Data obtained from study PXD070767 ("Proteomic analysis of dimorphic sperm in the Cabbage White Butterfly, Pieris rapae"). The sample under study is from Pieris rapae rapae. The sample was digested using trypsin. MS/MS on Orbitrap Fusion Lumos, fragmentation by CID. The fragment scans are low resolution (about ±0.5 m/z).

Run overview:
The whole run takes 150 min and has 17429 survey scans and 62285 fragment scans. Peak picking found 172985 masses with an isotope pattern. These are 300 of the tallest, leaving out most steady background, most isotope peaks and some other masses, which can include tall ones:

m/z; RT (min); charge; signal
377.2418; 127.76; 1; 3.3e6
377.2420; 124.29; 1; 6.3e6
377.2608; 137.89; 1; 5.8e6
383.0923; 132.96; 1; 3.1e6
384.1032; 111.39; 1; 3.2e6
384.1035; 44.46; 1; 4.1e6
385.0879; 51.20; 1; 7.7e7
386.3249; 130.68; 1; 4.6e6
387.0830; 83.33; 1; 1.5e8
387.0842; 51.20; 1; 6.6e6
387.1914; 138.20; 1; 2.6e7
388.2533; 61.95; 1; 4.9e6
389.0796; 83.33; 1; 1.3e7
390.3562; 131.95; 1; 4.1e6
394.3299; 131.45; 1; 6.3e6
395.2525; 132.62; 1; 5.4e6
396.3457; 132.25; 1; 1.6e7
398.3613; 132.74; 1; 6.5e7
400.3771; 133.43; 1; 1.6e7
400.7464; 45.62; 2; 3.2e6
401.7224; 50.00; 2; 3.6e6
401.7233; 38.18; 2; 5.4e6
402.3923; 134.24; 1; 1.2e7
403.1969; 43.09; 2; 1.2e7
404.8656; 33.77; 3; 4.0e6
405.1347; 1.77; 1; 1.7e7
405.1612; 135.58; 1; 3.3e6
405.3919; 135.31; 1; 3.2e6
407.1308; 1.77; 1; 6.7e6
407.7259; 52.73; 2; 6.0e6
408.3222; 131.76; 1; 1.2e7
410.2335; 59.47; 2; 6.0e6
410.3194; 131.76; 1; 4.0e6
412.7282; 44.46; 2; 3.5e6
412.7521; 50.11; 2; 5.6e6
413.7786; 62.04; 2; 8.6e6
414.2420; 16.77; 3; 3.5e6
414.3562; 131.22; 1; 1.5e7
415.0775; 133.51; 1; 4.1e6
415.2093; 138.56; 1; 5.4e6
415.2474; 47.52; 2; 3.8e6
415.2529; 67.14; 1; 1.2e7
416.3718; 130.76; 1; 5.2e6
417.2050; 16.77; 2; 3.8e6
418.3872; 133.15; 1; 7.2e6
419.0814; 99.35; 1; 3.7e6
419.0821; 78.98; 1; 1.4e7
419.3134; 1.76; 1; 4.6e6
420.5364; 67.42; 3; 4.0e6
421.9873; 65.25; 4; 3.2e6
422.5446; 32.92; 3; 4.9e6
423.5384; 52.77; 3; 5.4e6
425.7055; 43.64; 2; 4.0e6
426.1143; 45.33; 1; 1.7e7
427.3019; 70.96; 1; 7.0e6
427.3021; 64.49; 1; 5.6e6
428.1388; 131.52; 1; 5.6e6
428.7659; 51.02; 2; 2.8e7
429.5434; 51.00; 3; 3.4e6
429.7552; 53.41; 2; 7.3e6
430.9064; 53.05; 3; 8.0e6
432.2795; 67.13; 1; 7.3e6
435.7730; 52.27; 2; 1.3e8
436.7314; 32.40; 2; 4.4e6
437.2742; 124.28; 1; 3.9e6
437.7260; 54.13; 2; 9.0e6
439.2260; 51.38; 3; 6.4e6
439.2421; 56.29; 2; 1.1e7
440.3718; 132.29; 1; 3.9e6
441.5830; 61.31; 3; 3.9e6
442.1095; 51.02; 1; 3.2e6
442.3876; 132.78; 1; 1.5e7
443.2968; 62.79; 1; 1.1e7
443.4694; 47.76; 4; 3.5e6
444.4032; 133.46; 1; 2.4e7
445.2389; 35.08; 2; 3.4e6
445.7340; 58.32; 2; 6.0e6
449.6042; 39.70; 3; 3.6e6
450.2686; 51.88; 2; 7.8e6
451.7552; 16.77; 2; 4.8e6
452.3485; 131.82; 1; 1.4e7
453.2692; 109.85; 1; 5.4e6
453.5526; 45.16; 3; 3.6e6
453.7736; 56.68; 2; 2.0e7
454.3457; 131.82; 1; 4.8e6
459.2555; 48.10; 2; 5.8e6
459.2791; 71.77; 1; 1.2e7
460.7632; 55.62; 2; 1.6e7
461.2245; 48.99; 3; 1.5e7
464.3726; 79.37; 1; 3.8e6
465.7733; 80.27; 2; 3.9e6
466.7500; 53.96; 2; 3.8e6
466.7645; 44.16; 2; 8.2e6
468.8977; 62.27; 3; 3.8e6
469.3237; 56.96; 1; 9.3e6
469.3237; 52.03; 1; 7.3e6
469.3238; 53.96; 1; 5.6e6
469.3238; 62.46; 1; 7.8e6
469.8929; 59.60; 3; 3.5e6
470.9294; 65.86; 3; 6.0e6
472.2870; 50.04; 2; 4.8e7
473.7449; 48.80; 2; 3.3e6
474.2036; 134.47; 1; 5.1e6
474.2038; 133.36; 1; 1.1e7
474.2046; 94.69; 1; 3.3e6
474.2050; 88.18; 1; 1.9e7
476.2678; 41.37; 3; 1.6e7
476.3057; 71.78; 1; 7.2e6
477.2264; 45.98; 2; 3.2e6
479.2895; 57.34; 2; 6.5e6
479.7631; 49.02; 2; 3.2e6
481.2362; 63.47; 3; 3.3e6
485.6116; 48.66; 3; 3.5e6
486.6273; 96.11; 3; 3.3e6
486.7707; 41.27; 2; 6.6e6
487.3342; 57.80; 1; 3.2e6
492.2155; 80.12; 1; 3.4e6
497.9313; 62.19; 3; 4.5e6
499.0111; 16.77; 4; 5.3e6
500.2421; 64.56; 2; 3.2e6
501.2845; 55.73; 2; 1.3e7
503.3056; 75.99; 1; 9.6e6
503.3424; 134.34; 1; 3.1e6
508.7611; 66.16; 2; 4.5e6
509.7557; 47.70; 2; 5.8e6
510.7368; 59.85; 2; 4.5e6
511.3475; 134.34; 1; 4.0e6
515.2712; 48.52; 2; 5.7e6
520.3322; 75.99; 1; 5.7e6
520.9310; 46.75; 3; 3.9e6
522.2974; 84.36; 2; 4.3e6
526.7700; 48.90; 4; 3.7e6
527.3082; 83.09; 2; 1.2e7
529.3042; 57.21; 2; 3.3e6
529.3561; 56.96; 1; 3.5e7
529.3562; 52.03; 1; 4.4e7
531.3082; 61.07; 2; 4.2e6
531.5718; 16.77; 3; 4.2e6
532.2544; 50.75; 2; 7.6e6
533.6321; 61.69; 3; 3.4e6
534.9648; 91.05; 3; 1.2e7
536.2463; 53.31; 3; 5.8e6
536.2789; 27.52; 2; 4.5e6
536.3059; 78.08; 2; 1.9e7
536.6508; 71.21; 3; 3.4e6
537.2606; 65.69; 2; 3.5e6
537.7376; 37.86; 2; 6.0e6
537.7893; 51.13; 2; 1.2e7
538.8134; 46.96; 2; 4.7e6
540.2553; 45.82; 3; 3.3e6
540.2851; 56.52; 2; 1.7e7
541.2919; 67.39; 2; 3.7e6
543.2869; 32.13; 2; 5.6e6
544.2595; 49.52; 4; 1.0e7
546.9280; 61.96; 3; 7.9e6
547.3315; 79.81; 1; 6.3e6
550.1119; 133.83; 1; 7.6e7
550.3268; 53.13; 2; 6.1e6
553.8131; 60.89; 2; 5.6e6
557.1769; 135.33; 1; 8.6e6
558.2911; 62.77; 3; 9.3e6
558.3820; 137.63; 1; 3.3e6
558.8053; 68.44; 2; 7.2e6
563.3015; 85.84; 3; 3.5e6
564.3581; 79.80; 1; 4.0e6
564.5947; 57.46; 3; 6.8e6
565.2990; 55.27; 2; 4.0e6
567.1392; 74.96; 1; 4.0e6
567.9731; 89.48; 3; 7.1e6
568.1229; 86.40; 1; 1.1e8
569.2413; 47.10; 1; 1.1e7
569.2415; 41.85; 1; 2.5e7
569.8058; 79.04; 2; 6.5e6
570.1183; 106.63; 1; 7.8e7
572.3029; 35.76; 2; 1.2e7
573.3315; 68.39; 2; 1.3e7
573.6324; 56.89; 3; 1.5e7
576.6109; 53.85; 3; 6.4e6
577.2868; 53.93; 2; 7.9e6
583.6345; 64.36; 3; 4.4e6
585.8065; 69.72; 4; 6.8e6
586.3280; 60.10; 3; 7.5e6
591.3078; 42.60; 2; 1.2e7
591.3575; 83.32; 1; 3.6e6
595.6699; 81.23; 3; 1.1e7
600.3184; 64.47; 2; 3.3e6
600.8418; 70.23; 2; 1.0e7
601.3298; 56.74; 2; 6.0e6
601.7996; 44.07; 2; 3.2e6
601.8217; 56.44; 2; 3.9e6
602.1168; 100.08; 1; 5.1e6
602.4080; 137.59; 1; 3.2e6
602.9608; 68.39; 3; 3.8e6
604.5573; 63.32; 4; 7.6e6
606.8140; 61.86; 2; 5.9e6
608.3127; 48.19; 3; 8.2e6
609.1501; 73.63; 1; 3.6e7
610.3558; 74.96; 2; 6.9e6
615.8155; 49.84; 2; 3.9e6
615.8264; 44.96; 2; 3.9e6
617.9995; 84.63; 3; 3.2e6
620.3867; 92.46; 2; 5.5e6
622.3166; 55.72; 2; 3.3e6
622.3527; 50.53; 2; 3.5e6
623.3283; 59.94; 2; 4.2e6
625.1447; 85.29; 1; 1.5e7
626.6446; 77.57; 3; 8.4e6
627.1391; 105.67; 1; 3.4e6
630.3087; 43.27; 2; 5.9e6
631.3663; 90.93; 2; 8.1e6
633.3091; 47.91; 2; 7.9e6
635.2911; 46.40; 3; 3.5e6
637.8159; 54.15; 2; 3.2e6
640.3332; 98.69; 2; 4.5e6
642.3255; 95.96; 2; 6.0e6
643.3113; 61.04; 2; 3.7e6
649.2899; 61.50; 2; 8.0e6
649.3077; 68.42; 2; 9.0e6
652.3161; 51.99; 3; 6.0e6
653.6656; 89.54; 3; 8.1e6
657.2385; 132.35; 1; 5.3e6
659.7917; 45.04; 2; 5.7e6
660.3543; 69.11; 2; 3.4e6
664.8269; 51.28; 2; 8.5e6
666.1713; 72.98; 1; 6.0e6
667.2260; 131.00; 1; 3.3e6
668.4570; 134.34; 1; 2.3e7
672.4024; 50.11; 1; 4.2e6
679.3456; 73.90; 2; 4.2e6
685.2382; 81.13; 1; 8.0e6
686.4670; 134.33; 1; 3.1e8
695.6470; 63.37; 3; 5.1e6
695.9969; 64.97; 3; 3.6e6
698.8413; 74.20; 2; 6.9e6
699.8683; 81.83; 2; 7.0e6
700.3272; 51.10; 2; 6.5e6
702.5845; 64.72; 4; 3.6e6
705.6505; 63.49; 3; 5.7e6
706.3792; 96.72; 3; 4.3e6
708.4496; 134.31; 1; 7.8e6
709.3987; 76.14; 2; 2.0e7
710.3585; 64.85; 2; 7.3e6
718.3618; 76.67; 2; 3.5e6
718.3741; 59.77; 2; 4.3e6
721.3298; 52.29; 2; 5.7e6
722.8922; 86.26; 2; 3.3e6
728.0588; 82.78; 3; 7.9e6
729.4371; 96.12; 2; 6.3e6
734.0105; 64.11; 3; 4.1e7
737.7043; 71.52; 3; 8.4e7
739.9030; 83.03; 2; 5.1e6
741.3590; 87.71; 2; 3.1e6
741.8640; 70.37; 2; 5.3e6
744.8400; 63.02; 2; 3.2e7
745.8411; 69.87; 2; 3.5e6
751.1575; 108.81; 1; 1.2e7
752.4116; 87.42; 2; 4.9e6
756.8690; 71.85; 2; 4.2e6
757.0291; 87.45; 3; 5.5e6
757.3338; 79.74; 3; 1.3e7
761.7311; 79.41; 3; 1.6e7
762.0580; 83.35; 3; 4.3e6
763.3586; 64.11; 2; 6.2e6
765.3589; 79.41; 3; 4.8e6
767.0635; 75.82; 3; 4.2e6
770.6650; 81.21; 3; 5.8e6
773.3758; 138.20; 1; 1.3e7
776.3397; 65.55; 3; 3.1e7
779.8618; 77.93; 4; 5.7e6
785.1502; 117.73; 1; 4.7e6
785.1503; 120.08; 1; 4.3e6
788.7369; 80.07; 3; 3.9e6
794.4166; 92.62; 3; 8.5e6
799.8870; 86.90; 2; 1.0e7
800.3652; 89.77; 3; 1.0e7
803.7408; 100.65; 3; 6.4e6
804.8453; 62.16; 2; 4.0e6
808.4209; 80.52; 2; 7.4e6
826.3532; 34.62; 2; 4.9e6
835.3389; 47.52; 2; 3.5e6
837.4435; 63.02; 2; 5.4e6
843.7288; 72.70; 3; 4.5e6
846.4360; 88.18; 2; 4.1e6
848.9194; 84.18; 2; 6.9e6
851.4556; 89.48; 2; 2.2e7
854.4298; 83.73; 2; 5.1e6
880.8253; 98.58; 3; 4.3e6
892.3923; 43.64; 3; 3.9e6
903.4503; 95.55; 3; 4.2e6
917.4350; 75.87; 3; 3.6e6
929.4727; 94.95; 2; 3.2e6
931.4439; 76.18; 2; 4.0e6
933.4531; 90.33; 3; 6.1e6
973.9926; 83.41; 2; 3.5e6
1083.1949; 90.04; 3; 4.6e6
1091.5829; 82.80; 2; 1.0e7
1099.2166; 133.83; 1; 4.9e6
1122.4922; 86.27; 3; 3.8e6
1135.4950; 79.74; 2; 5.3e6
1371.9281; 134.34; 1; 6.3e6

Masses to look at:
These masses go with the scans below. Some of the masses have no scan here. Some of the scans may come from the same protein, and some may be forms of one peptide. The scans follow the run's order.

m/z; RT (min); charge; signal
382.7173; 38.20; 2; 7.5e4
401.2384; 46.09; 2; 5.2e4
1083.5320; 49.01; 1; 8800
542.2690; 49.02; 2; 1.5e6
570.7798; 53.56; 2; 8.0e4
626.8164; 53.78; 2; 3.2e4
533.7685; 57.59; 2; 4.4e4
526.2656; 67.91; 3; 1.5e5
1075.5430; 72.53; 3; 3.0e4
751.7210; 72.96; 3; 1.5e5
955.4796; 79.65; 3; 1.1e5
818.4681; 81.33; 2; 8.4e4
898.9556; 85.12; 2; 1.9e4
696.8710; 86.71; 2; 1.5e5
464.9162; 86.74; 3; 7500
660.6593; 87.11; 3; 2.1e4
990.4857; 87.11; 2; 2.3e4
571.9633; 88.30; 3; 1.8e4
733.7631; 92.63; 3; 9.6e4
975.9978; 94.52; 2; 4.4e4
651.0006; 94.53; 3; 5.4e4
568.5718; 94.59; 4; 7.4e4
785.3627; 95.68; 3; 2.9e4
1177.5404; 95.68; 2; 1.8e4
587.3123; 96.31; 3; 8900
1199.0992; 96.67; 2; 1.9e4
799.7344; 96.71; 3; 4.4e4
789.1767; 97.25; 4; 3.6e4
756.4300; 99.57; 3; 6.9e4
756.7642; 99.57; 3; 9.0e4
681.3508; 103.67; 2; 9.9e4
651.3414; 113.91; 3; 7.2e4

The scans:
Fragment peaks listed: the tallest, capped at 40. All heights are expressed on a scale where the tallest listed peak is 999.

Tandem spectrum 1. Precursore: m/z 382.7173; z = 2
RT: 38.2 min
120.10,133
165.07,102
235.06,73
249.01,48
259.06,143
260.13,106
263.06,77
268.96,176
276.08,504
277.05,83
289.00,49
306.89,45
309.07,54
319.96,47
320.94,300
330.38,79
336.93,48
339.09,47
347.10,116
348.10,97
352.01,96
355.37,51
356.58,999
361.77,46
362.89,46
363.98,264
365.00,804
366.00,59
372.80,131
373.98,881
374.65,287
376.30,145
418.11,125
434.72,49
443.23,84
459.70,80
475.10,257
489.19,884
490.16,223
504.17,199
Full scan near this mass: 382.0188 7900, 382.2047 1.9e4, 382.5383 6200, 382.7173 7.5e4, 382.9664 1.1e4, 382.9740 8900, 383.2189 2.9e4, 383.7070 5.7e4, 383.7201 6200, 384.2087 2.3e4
Plausible peptides:
- FQAAISK	tentative, 60%
Ions assigned: 489.19 y5 | 309.07 y6++ | 276.08 b2 | 259.06 b2-NH3 | 347.10 b3 or y3 | 418.11 b4 or y4 | 373.98 precursor-H2O++ | 490.16 y5 M+1

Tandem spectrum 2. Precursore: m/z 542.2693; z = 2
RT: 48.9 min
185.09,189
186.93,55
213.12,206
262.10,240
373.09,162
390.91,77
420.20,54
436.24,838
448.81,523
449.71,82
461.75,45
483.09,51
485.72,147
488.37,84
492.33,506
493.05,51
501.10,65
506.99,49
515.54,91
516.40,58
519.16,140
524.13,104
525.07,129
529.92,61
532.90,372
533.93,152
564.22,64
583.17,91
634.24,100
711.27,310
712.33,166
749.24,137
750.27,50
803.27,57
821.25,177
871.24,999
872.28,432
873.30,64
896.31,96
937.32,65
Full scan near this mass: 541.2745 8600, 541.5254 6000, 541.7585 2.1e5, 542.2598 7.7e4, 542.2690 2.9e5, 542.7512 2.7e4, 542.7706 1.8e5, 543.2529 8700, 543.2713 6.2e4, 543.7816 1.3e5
Plausible peptides:
- IVC(cam)GAYLC(cam)K	firm, 99%
Ions assigned: 420.20 y3 | 583.17 y4 | 711.27 y6 | 871.24 y7 | 436.24 y7++ | 485.72 y8++ | 213.12 b2 | 373.09 b3 | 501.10 b5 | 937.32 b8 | 483.09 b5-H2O | 185.09 a2 | 532.90 precursor-H2O++ | 712.33 y6 M+1 | 872.28 y7 M+1

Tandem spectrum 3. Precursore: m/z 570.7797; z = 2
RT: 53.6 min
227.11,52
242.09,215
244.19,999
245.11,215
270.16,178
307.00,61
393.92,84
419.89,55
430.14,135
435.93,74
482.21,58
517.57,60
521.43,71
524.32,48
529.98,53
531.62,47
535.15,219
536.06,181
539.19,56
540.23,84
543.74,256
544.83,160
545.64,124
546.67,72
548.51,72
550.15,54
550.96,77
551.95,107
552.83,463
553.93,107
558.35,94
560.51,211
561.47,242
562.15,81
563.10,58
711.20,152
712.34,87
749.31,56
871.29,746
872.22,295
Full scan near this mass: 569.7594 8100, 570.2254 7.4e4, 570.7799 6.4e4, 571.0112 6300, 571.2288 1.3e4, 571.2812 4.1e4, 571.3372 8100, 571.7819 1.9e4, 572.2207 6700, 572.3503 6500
Against scan 2, the neutral mass is about 57.02 Da heavier. Recurring here: scan 2's y6 and y7. Moved by the same mass: that scan's b2 to 270.16, b3 to 430.14, b5 to 558.35.
Plausible peptides:
- (cam)-IVC(cam)GAYLC(cam)K	tentative, 60%
Ions assigned: 307.00 y2 | 711.20 y6 | 871.29 y7 | 270.16 b2 | 430.14 b3 | 558.35 b5 | 540.23 b5-H2O | 242.09 a2 | 712.34 y6 M+1 | 872.22 y7 M+1

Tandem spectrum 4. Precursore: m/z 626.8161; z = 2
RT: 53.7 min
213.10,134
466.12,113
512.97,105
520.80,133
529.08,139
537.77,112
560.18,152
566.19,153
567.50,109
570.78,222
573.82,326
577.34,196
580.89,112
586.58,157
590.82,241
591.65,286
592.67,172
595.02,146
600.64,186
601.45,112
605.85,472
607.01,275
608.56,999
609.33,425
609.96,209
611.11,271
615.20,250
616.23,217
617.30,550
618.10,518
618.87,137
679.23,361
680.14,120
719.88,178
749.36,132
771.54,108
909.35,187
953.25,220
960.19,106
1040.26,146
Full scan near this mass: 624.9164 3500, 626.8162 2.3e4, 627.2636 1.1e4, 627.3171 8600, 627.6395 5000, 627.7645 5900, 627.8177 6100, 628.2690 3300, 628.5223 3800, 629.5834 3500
Plausible peptides:
- VLMTEAC(cam)TSIK	firm, 99%
Ions assigned: 608.56 y5 | 679.23 y6 | 909.35 y8 | 1040.26 y9 | 520.80 y9++ | 577.34 y10++ | 213.10 b2 | 680.14 y6 M+1

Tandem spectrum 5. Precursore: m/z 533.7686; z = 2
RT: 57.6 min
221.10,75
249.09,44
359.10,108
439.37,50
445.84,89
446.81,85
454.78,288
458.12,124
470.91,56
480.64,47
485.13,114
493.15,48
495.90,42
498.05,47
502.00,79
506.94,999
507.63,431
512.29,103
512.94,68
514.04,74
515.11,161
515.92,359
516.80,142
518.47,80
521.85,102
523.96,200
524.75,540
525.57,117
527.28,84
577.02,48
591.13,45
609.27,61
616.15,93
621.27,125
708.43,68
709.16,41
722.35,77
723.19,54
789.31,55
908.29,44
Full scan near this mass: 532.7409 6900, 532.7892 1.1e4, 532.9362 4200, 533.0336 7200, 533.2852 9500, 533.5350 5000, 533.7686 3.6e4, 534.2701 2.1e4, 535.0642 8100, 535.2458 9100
Plausible peptides:
- SAWTYVPSR	good, 90%
Ions assigned: 359.10 y3 | 458.12 y4 | 621.27 y5 | 722.35 y6 | 908.29 y7 | 454.78 y7++ | 609.27 b5 | 708.43 b6 | 591.13 b5-H2O | 445.84 y7-H2O++ or b4 | 524.75 precursor-H2O++

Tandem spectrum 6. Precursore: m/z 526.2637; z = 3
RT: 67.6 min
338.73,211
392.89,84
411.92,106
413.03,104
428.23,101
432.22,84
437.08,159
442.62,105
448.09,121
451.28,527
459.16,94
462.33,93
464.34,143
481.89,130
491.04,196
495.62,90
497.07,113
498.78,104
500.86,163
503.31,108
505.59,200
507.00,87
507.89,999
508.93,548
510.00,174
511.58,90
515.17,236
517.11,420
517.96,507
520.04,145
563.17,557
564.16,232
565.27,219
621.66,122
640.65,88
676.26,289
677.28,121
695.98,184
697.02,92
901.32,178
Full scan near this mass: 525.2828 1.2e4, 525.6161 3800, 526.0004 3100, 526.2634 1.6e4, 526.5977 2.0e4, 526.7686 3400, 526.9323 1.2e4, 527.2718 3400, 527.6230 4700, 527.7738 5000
Plausible peptides:
- GELKPNDFIDC(cam)IR	firm, 99%
Ions assigned: 448.09 y3 | 563.17 y4 | 676.26 y5 | 338.73 y5++ | 695.98 y11++ | 428.23 b4 | 901.32 b8 | 451.28 b8++ | 507.89 b9++ | 564.16 y4 M+1 | 677.28 y5 M+1

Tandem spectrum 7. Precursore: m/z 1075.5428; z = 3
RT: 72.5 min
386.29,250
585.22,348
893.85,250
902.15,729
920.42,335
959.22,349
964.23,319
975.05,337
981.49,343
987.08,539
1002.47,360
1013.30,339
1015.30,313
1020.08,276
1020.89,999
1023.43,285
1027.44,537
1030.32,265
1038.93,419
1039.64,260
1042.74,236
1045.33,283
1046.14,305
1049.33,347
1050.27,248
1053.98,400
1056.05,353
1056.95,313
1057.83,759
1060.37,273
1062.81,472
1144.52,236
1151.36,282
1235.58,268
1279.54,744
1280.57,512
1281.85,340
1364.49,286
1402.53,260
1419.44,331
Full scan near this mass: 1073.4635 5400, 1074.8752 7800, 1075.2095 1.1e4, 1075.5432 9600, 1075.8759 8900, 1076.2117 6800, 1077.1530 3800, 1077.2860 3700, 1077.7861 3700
Plausible peptides:
- ETKETTTEDLTGLSGPSPVPSNPVSIAGAPNR with an M+2 precursor	good, 90%
Ions assigned: 386.29 y3 | 585.22 y6 | 981.49 y10 | 1279.54 y13 | 959.22 y20++ | 920.42 b8 | 1020.89 b20++ | 1402.53 b13-NH3 | 893.85 y19-NH3++ or y19-H2O++ | 1419.44 b29++ or b13 | 1280.57 y13 M+1

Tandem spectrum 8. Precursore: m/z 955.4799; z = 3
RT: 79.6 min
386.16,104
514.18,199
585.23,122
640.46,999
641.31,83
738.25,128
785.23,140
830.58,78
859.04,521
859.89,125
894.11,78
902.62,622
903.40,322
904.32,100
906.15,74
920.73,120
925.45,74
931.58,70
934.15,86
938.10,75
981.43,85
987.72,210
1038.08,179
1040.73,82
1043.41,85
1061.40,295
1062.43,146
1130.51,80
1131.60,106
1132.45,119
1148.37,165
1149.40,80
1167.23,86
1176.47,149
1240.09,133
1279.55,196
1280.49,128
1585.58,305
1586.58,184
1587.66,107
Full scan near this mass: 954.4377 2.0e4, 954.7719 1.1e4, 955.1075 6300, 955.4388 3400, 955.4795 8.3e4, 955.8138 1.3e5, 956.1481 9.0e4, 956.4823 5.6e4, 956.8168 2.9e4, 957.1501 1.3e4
Plausible peptides:
- ETTTEDLTGLSGPSPVPSNPVSIAGAPNR	good, 90%
Ions assigned: 386.16 y3 | 514.18 y5 | 585.23 y6 | 785.23 y8 | 981.43 y10 | 1279.55 y13 | 640.46 y13++ | 738.25 y15++ | 830.58 y17++ | 859.04 y18++ | 902.62 y19++ | 987.72 y21++ | 1038.08 y22++ | 1061.40 b10 | 1148.37 b11 | 1585.58 b16 | 1040.73 b21++ | 1176.47 b24++ | 1240.09 b26++ | 894.11 y19-NH3++ | 1043.41 b10-H2O | 1130.51 b11-H2O | 1131.60 b23-H2O++ | 1167.23 b24-H2O++ | 1062.43 b10 M+1 | 1149.40 b11 M+1 | 1280.49 y13 M+1 | 1586.58 b16 M+1

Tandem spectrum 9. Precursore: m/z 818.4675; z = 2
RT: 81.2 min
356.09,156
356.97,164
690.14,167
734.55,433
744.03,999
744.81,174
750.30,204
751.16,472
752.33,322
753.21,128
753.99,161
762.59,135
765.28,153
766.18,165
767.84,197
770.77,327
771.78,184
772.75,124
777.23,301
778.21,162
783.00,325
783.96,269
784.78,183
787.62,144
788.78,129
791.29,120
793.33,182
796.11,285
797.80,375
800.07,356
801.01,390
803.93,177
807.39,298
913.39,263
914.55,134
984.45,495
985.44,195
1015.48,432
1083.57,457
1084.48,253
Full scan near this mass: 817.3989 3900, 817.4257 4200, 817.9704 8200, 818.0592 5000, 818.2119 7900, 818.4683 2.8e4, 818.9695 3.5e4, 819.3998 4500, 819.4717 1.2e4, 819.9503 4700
Plausible peptides:
- LPENVVAVPDLVTAAK	tentative, 60%
Ions assigned: 913.39 y9 | 984.45 y10 | 1083.57 y11 | 914.55 y9 M+1 | 985.44 y10 M+1 | 1084.48 y11 M+1

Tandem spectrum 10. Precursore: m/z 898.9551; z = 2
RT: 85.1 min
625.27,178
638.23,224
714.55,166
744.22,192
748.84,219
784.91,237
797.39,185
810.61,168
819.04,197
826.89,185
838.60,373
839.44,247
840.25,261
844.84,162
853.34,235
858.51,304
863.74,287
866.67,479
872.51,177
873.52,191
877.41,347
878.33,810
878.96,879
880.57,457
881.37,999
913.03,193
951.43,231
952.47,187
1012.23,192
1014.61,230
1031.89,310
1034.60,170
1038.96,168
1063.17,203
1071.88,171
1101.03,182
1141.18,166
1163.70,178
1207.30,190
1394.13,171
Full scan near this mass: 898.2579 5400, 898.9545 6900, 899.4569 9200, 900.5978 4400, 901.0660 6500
Plausible peptides:
- VFEDQNLLSIYDVNK	tentative, 60%
Ions assigned: 638.23 y5 | 838.60 y7 | 951.43 y8 | 839.44 y7 M+1

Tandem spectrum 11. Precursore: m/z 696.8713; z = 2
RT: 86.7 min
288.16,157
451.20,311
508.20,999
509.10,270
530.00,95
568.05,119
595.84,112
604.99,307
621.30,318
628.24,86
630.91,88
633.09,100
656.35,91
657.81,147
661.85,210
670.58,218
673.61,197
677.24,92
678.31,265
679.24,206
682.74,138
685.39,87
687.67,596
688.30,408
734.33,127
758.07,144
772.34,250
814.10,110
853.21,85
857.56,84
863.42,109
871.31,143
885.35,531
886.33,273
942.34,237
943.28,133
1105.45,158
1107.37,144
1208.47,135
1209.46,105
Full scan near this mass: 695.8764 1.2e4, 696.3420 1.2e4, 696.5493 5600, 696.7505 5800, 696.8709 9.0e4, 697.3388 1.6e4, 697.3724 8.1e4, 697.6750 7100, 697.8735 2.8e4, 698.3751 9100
Plausible peptides:
- ALTDEELLGYLR	firm, 99%
Ions assigned: 288.16 y2 | 451.20 y3 | 508.20 y4 | 621.30 y5 | 734.33 y6 | 863.42 y7 | 1107.37 y9 | 1208.47 y10 | 604.99 y10++ | 772.34 b7 | 885.35 b8 | 942.34 b9 | 1105.45 b10 | 595.84 y10-H2O++ | 687.67 precursor-H2O++ | 509.10 y4 M+1 | 886.33 b8 M+1 | 943.28 b9 M+1 | 1209.46 y10 M+1

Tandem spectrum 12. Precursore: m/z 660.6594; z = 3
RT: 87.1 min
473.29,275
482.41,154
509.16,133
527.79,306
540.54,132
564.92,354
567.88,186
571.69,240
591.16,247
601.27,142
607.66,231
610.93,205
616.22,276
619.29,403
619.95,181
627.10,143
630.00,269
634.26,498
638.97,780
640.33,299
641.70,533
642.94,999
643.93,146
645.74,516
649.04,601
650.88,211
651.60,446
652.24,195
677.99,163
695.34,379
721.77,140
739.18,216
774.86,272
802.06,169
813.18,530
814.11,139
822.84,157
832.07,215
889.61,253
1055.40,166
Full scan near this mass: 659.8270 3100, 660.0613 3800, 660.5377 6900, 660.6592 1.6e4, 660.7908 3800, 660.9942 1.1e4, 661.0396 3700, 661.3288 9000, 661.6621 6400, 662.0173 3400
Plausible peptides:
- QLSDFSATLQNALSDANGK	good, 90%
Ions assigned: 509.16 y10++ | 616.22 y12++ | 651.60 y13++ | 482.41 b9++ | 638.97 b12++ | 739.18 b14++ | 832.07 b16++ | 473.29 b9-H2O++ | 822.84 b16-H2O++ | 591.16 y6 or b5 | 695.34 y14++ or b13++

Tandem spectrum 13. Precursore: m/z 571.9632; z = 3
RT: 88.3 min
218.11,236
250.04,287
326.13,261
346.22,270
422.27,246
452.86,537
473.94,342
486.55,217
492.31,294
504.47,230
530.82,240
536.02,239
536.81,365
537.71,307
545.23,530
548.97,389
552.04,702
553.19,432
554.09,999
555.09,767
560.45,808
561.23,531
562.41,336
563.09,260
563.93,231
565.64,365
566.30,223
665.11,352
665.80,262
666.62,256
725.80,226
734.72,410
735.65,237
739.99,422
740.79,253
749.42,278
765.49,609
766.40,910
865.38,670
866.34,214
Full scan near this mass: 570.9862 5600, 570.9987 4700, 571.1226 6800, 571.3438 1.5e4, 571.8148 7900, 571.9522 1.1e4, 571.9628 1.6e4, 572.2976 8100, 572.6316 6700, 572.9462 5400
Plausible peptides:
- NMENKFPLFTAVFR	good, 90%
Ions assigned: 492.31 y4 | 734.72 y12++ | 422.27 b7-H2O++ | 218.11 a2 | 566.30 precursor-H2O+++

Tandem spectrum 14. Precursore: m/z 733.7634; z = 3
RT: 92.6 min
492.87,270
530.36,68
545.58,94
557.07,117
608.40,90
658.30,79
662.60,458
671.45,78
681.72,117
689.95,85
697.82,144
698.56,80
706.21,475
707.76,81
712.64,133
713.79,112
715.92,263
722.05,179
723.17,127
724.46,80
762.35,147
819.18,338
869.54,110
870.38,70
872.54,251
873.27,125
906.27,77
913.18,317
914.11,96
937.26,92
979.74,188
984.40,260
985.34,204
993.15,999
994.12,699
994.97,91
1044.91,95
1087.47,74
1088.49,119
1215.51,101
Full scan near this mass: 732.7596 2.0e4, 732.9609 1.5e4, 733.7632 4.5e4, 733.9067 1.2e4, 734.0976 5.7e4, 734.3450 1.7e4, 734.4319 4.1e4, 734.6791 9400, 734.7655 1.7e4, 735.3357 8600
Plausible peptides:
- TLC(cam)STLLGQIKPTAAALSLIK	firm, 99%
Ions assigned: 984.40 y10 | 492.87 y10++ | 557.07 y11++ | 706.21 y14++ | 762.35 y15++ | 819.18 y16++ | 869.54 y17++ | 913.18 y18++ | 993.15 y19++ | 662.60 y19+++ | 1087.47 b10 | 1215.51 b11 | 608.40 b11++ | 707.76 b13++ | 658.30 b6-H2O | 985.34 y10 M+1

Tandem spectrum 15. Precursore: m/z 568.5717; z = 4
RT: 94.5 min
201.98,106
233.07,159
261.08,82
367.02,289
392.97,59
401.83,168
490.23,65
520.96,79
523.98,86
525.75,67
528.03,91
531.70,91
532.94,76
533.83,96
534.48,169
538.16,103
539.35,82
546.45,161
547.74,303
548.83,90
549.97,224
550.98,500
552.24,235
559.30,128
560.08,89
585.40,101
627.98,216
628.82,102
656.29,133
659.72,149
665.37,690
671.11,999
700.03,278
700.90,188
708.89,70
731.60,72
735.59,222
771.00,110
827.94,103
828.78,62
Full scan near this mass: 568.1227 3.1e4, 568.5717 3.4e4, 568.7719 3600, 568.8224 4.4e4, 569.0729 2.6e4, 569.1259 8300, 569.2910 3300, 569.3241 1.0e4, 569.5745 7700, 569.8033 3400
Plausible peptides:
- FLEGAVNAASAAASVLKDALKPK	firm, 99%
Ions assigned: 549.97 y10++ | 656.29 y13++ | 700.03 y14++ | 735.59 y15++ | 771.00 y16++ | 827.94 y17++ | 708.89 y22+++ | 261.08 b2 | 731.60 b7 | 233.07 a2 | 490.23 a5 | 585.40 y11++ or y18+++

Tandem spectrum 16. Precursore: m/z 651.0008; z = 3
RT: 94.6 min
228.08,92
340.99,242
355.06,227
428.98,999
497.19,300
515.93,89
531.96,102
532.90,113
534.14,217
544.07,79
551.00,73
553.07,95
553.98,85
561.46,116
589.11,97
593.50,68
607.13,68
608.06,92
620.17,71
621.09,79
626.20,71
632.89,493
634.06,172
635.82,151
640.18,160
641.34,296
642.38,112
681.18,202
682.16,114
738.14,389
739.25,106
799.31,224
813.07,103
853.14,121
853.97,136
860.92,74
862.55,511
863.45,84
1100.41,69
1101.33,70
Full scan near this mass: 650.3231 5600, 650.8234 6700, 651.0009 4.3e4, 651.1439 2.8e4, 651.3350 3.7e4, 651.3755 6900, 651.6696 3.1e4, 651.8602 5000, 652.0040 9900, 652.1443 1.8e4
Plausible peptides:
- NIVAVGAGFVDGLGFGDNTK	firm, 99%
Ions assigned: 534.14 y5 | 681.18 y6 | 340.99 y6++ | 738.14 y7 | 561.46 y11++ | 813.07 y17++ | 862.55 y18++ | 228.08 b2 | 497.19 b5 | 1100.41 b12 | 551.00 b12++ | 626.20 y12-H2O++ | 682.16 y6 M+1 | 739.25 y7 M+1

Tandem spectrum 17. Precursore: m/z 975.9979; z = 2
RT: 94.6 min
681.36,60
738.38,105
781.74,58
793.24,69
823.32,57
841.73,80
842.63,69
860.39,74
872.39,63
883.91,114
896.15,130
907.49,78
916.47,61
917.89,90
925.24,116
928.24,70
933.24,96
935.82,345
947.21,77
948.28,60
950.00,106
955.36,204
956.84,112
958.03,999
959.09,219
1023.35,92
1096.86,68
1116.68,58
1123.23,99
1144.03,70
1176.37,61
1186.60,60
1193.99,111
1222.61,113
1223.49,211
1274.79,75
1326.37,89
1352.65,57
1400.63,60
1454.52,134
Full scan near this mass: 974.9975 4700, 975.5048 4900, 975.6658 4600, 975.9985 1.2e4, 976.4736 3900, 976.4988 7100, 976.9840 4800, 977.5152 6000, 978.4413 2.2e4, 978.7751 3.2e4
Plausible peptides:
- NIVAVGAGFVDGLGFGDNTK	good, 90%
Ions assigned: 681.36 y6 | 738.38 y7 | 1023.35 y10 | 1326.37 y13 | 1454.52 y15 | 928.24 b10 | 1400.63 b15-NH3

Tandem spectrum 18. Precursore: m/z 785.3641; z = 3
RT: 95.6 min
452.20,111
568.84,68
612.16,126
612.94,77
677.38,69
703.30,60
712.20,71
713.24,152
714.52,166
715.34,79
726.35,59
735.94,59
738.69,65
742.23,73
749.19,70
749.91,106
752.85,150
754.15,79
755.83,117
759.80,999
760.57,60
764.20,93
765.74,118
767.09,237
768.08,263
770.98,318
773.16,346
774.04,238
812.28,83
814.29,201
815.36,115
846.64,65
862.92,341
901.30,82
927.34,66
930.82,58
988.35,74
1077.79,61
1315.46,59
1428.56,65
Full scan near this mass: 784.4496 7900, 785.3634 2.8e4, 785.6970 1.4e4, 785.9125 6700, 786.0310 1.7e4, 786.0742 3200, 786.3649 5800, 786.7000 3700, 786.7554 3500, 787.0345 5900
Plausible peptides:
- LSTFFESC(cam)GVADLITTC(cam)YGGR	good, 90%
Ions assigned: 452.20 y4 | 612.16 y5 | 713.24 y6 | 814.29 y7 | 927.34 y8 | 812.28 b7 | 714.52 b13++ | 770.98 b14++ | 862.92 b16-H2O++

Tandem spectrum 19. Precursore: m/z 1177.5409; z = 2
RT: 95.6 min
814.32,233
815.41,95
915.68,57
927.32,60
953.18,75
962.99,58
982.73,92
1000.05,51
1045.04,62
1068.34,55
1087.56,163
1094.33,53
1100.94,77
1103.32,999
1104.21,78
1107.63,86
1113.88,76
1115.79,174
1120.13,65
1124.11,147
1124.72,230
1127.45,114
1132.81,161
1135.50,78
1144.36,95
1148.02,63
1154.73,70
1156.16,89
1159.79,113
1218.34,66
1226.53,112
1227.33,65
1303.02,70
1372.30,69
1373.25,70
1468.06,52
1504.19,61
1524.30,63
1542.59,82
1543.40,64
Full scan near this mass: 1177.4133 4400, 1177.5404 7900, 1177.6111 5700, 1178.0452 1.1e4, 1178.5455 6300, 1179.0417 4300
Plausible peptides:
- LSTFFESC(cam)GVADLITTC(cam)YGGR	good, 90%
Ions assigned: 814.32 y7 | 927.32 y8 | 1226.53 y11 | 1542.59 y14 | 815.41 y7 M+1 | 1227.33 y11 M+1 | 1543.40 y14 M+1

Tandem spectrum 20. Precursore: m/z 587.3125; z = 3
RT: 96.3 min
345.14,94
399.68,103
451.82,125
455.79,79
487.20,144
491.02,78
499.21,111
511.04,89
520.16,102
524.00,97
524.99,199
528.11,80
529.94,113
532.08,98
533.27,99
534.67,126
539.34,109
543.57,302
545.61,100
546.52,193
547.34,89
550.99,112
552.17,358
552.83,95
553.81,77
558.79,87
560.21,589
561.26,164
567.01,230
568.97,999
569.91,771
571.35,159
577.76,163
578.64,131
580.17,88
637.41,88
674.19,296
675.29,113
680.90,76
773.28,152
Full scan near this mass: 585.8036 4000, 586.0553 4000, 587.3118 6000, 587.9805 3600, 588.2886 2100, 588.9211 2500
Plausible peptides:
- ELRDIC(cam)ADILSVLDK	good, 90%
Ions assigned: 674.19 y6 | 451.82 y8++ | 543.57 b9++ | 487.20 b8++ or y9++ | 675.29 y6 M+1

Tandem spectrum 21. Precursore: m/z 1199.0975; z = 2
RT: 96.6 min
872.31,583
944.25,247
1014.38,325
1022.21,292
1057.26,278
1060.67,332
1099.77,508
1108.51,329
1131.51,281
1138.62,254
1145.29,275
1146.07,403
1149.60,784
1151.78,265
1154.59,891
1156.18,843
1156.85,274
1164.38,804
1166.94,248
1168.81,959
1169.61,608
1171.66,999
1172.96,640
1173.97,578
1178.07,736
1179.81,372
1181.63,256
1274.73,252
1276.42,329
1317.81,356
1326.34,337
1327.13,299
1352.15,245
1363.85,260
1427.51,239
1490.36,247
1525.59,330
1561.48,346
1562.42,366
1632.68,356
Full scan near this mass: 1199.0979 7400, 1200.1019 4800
Plausible peptides:
- TYGDTVQANYLDLAADEALVVR	tentative, 60%
Ions assigned: 872.31 y8 | 1171.66 y11 | 1632.68 y15 | 1525.59 b14

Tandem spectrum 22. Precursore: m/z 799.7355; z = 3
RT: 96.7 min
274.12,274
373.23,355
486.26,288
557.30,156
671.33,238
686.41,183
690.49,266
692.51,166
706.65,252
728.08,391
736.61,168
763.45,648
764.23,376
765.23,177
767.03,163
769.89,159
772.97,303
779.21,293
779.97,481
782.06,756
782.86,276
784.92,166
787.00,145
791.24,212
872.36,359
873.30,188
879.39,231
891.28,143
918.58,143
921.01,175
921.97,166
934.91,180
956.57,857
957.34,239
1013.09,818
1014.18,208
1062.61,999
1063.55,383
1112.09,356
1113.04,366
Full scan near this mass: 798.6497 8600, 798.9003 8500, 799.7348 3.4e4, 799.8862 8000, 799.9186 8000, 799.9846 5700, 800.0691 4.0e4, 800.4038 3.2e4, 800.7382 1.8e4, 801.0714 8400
Plausible peptides:
- TYGDTVQANYLDLAADEALVVR	good, 90%
Ions assigned: 274.12 y2 | 373.23 y3 | 486.26 y4 | 557.30 y5 | 686.41 y6 | 872.36 y8 | 671.33 b12++ | 728.08 b13++ | 763.45 b14++ | 921.01 b17++ | 956.57 b18++ | 1013.09 b19++ | 1062.61 b20++ | 1112.09 b21++ | 873.30 y8 M+1

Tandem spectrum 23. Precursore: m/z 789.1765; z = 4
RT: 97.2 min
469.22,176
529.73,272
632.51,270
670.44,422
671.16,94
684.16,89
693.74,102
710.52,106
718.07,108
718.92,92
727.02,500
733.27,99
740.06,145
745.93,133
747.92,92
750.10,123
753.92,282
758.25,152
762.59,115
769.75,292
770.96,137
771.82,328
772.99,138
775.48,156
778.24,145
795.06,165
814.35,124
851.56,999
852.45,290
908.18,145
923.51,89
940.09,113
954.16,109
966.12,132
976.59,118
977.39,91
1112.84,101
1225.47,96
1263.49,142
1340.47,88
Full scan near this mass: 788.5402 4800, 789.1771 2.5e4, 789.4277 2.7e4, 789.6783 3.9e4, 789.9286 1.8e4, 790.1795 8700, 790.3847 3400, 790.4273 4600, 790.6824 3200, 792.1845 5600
Plausible peptides:
- ILDDALKDLDINIDPLLPPEAAVDDPKPK	good, 90%
Ions assigned: 469.22 y4 | 1263.49 y12 | 632.51 y12++ | 529.73 y15+++ | 851.56 y16++ | 908.18 y17++ | 976.59 y27+++ | 1225.47 b11 | 670.44 b12++ | 727.02 b13++ | 923.51 y9-NH3 | 775.48 b14-H2O++

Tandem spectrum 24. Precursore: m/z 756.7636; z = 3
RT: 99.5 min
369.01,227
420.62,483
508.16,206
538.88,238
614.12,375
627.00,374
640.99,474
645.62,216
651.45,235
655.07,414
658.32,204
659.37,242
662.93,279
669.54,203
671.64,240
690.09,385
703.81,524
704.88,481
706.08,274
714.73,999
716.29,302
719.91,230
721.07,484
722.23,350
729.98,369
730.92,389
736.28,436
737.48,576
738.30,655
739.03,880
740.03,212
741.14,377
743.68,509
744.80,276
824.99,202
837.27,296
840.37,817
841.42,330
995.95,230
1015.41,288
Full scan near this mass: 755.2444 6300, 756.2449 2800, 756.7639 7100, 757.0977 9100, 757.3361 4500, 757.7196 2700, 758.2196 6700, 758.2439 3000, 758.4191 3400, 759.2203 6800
Plausible peptides: none found

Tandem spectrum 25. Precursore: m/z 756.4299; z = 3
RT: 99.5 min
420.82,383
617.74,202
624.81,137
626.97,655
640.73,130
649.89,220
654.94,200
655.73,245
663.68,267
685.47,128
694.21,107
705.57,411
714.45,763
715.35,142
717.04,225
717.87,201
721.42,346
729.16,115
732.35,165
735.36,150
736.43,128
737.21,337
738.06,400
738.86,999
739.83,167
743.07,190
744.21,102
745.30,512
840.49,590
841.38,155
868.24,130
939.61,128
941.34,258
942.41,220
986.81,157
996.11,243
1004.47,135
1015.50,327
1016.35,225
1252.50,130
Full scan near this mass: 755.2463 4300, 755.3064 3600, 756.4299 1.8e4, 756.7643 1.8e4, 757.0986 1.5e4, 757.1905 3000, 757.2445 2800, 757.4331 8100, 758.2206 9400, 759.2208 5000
Plausible peptides:
- NYLINHIFPTLTPALLEVAK	good, 90%
Ions assigned: 840.49 y8 | 420.82 y8++ | 941.34 y9 | 1252.50 y12 | 626.97 y12++ | 868.24 b7 | 1015.50 b8 | 663.68 b11++ | 714.45 b12++ | 737.21 b6-H2O | 654.94 b11-H2O++ | 705.57 b12-H2O++ | 841.38 y8 M+1 | 1016.35 b8 M+1

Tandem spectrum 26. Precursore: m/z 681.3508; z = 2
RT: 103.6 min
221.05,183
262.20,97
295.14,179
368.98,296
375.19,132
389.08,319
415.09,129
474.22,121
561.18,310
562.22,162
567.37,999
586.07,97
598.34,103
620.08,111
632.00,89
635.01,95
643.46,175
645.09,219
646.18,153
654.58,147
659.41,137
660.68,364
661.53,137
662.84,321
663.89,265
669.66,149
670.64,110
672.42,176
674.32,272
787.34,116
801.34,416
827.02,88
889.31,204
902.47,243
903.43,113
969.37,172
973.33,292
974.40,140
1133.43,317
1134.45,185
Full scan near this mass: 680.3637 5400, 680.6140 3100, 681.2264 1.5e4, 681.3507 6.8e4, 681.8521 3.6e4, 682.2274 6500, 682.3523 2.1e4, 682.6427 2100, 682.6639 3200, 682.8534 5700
Plausible peptides:
- DIC(cam)ADILSVLDK	firm, 99%
Ions assigned: 262.20 y2 | 375.19 y3 | 474.22 y4 | 561.18 y5 | 674.32 y6 | 787.34 y7 | 902.47 y8 | 973.33 y9 | 1133.43 y10 | 567.37 y10++ | 389.08 b3 | 801.34 b7 | 969.37 b9-H2O | 672.42 precursor-H2O++ | 903.43 y8 M+1 | 974.40 y9 M+1 | 1134.45 y10 M+1

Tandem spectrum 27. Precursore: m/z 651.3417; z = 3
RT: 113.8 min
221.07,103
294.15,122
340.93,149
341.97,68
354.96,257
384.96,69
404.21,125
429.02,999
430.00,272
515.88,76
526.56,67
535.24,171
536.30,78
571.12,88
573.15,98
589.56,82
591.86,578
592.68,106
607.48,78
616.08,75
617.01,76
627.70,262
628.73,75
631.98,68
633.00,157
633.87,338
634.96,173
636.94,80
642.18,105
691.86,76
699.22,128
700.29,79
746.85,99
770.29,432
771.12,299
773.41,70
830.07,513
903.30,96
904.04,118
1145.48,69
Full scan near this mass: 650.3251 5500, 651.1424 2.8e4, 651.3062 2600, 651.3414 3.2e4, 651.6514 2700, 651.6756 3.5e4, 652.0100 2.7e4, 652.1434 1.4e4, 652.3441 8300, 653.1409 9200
Plausible peptides:
- LRPDDPIDFLAEYLFK	firm, 99%
Ions assigned: 294.15 y2 | 699.22 y5 | 770.29 y6 | 515.88 y8++ | 1145.48 y9 | 573.15 y9++ | 404.21 b7++ | 535.24 b9++ | 591.86 b10++ | 627.70 b11++ | 691.86 b12++ | 773.41 b13++ | 830.07 b14++ | 903.30 b15++

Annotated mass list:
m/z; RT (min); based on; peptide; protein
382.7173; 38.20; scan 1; FQAAISK (uncertain); Uncharacterized protein (A0A821Y301), if the peptide is right
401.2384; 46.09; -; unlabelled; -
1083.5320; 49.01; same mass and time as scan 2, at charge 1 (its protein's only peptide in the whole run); IVC(cam)GAYLC(cam)K; Cysteine-rich PDZ-binding protein (A0A9P0TXL4) (rests on one peptide)
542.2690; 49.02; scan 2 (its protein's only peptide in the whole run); IVC(cam)GAYLC(cam)K; Cysteine-rich PDZ-binding protein (A0A9P0TXL4) (rests on one peptide)
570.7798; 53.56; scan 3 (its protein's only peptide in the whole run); (cam)-IVC(cam)GAYLC(cam)K (uncertain); Cysteine-rich PDZ-binding protein (A0A9P0TXL4), if the peptide is right (rests on one peptide)
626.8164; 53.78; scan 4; VLMTEAC(cam)TSIK; alpha-glucosidase (A0A821NLP1)
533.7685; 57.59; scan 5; SAWTYVPSR; alpha-glucosidase (A0A821NLP1)
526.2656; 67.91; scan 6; GELKPNDFIDC(cam)IR; Glycerol-3-phosphate dehydrogenase [NAD(+)] (A0A9P0XI32)
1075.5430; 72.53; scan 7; ETKETTTEDLTGLSGPSPVPSNPVSIAGAPNR with an M+2 precursor; Death-associated protein 1 (A0A9P0TE37)
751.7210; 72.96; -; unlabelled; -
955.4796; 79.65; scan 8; ETTTEDLTGLSGPSPVPSNPVSIAGAPNR; Death-associated protein 1 (A0A9P0TE37)
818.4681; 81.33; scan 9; LPENVVAVPDLVTAAK (uncertain); Glycerol-3-phosphate dehydrogenase [NAD(+)] (A0A9P0XI32), if the peptide is right
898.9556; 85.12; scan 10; VFEDQNLLSIYDVNK (uncertain); Uncharacterized protein (A0A821R710), if the peptide is right
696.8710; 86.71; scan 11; ALTDEELLGYLR; Adenylate kinase 7 (A0A9P0X7Q9)
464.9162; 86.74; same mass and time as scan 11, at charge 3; ALTDEELLGYLR; Adenylate kinase 7 (A0A9P0X7Q9)
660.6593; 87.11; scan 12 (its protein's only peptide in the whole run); QLSDFSATLQNALSDANGK; Apolipophorin-III (A0A9P0TL07) (rests on one peptide)
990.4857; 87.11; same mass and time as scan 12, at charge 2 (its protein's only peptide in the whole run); QLSDFSATLQNALSDANGK; Apolipophorin-III (A0A9P0TL07) (rests on one peptide)
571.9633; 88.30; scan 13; NMENKFPLFTAVFR; Glycerol-3-phosphate dehydrogenase [NAD(+)] (A0A9P0XI32)
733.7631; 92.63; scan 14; TLC(cam)STLLGQIKPTAAALSLIK; Glycerol-3-phosphate dehydrogenase [NAD(+)] (A0A9P0XI32)
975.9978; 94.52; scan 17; NIVAVGAGFVDGLGFGDNTK; Glycerol-3-phosphate dehydrogenase [NAD(+)] (A0A9P0XI32)
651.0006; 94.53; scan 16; NIVAVGAGFVDGLGFGDNTK; Glycerol-3-phosphate dehydrogenase [NAD(+)] (A0A9P0XI32)
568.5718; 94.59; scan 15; FLEGAVNAASAAASVLKDALKPK; Uncharacterized protein (A0A821Y301)
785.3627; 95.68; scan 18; LSTFFESC(cam)GVADLITTC(cam)YGGR; Glycerol-3-phosphate dehydrogenase [NAD(+)] (A0A9P0XI32)
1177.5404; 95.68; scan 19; LSTFFESC(cam)GVADLITTC(cam)YGGR; Glycerol-3-phosphate dehydrogenase [NAD(+)] (A0A9P0XI32)
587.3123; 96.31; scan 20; ELRDIC(cam)ADILSVLDK; 14-3-3 protein epsilon (A0A9P0XB09)
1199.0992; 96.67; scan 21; TYGDTVQANYLDLAADEALVVR (uncertain); alpha-glucosidase (A0A821NLP1), if the peptide is right
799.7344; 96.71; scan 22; TYGDTVQANYLDLAADEALVVR; alpha-glucosidase (A0A821NLP1)
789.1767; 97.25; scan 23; ILDDALKDLDINIDPLLPPEAAVDDPKPK; a variant or close relative of Adenylate kinase 7 (A0A9P0X7Q9)
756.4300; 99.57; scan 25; NYLINHIFPTLTPALLEVAK; Adenylate kinase 7 (A0A9P0X7Q9)
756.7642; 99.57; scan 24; unlabelled; -
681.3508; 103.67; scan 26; DIC(cam)ADILSVLDK; 14-3-3 protein epsilon (A0A9P0XB09)
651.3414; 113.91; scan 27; LRPDDPIDFLAEYLFK; Adenylate kinase 7 (A0A9P0X7Q9)

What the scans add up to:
- Scans 4, 5 and 22: 3 peptides of alpha-glucosidase (PMACD_LOCUS2677, A0A821NLP1, Pieris macdunnoughi). These scans cover residues 180-188, 302-312 and 563-584 of its 587 residues. Scan 21 may belong here too.
- Scans 6, 13, 14, 16, 17, 18 and 19: 5 peptides of Glycerol-3-phosphate dehydrogenase [NAD(+)] (PIBRA_LOCUS11802, A0A9P0XI32, Pieris brassicae). These scans cover residues 104-124, 210-229, 253-273, 318-331 and 335-347 of its 362 residues. Scan 9 may belong here too.
- Scans 7 and 8: 2 peptides of Death-associated protein 1 (PIBRA_LOCUS4294, A0A9P0TE37, Pieris brassicae). These scans cover residues 35-66 of its 101 residues.
- Scans 11, 23, 25 and 27: 4 peptides of Adenylate kinase 7 (PIBRA_LOCUS3658, A0A9P0X7Q9, Pieris brassicae) or of its close relatives.
- Scans 20 and 26: 2 peptides of 14-3-3 protein epsilon (PIBRA_LOCUS5043, A0A9P0XB09, Pieris brassicae). These scans cover residues 95-109 of its 262 residues.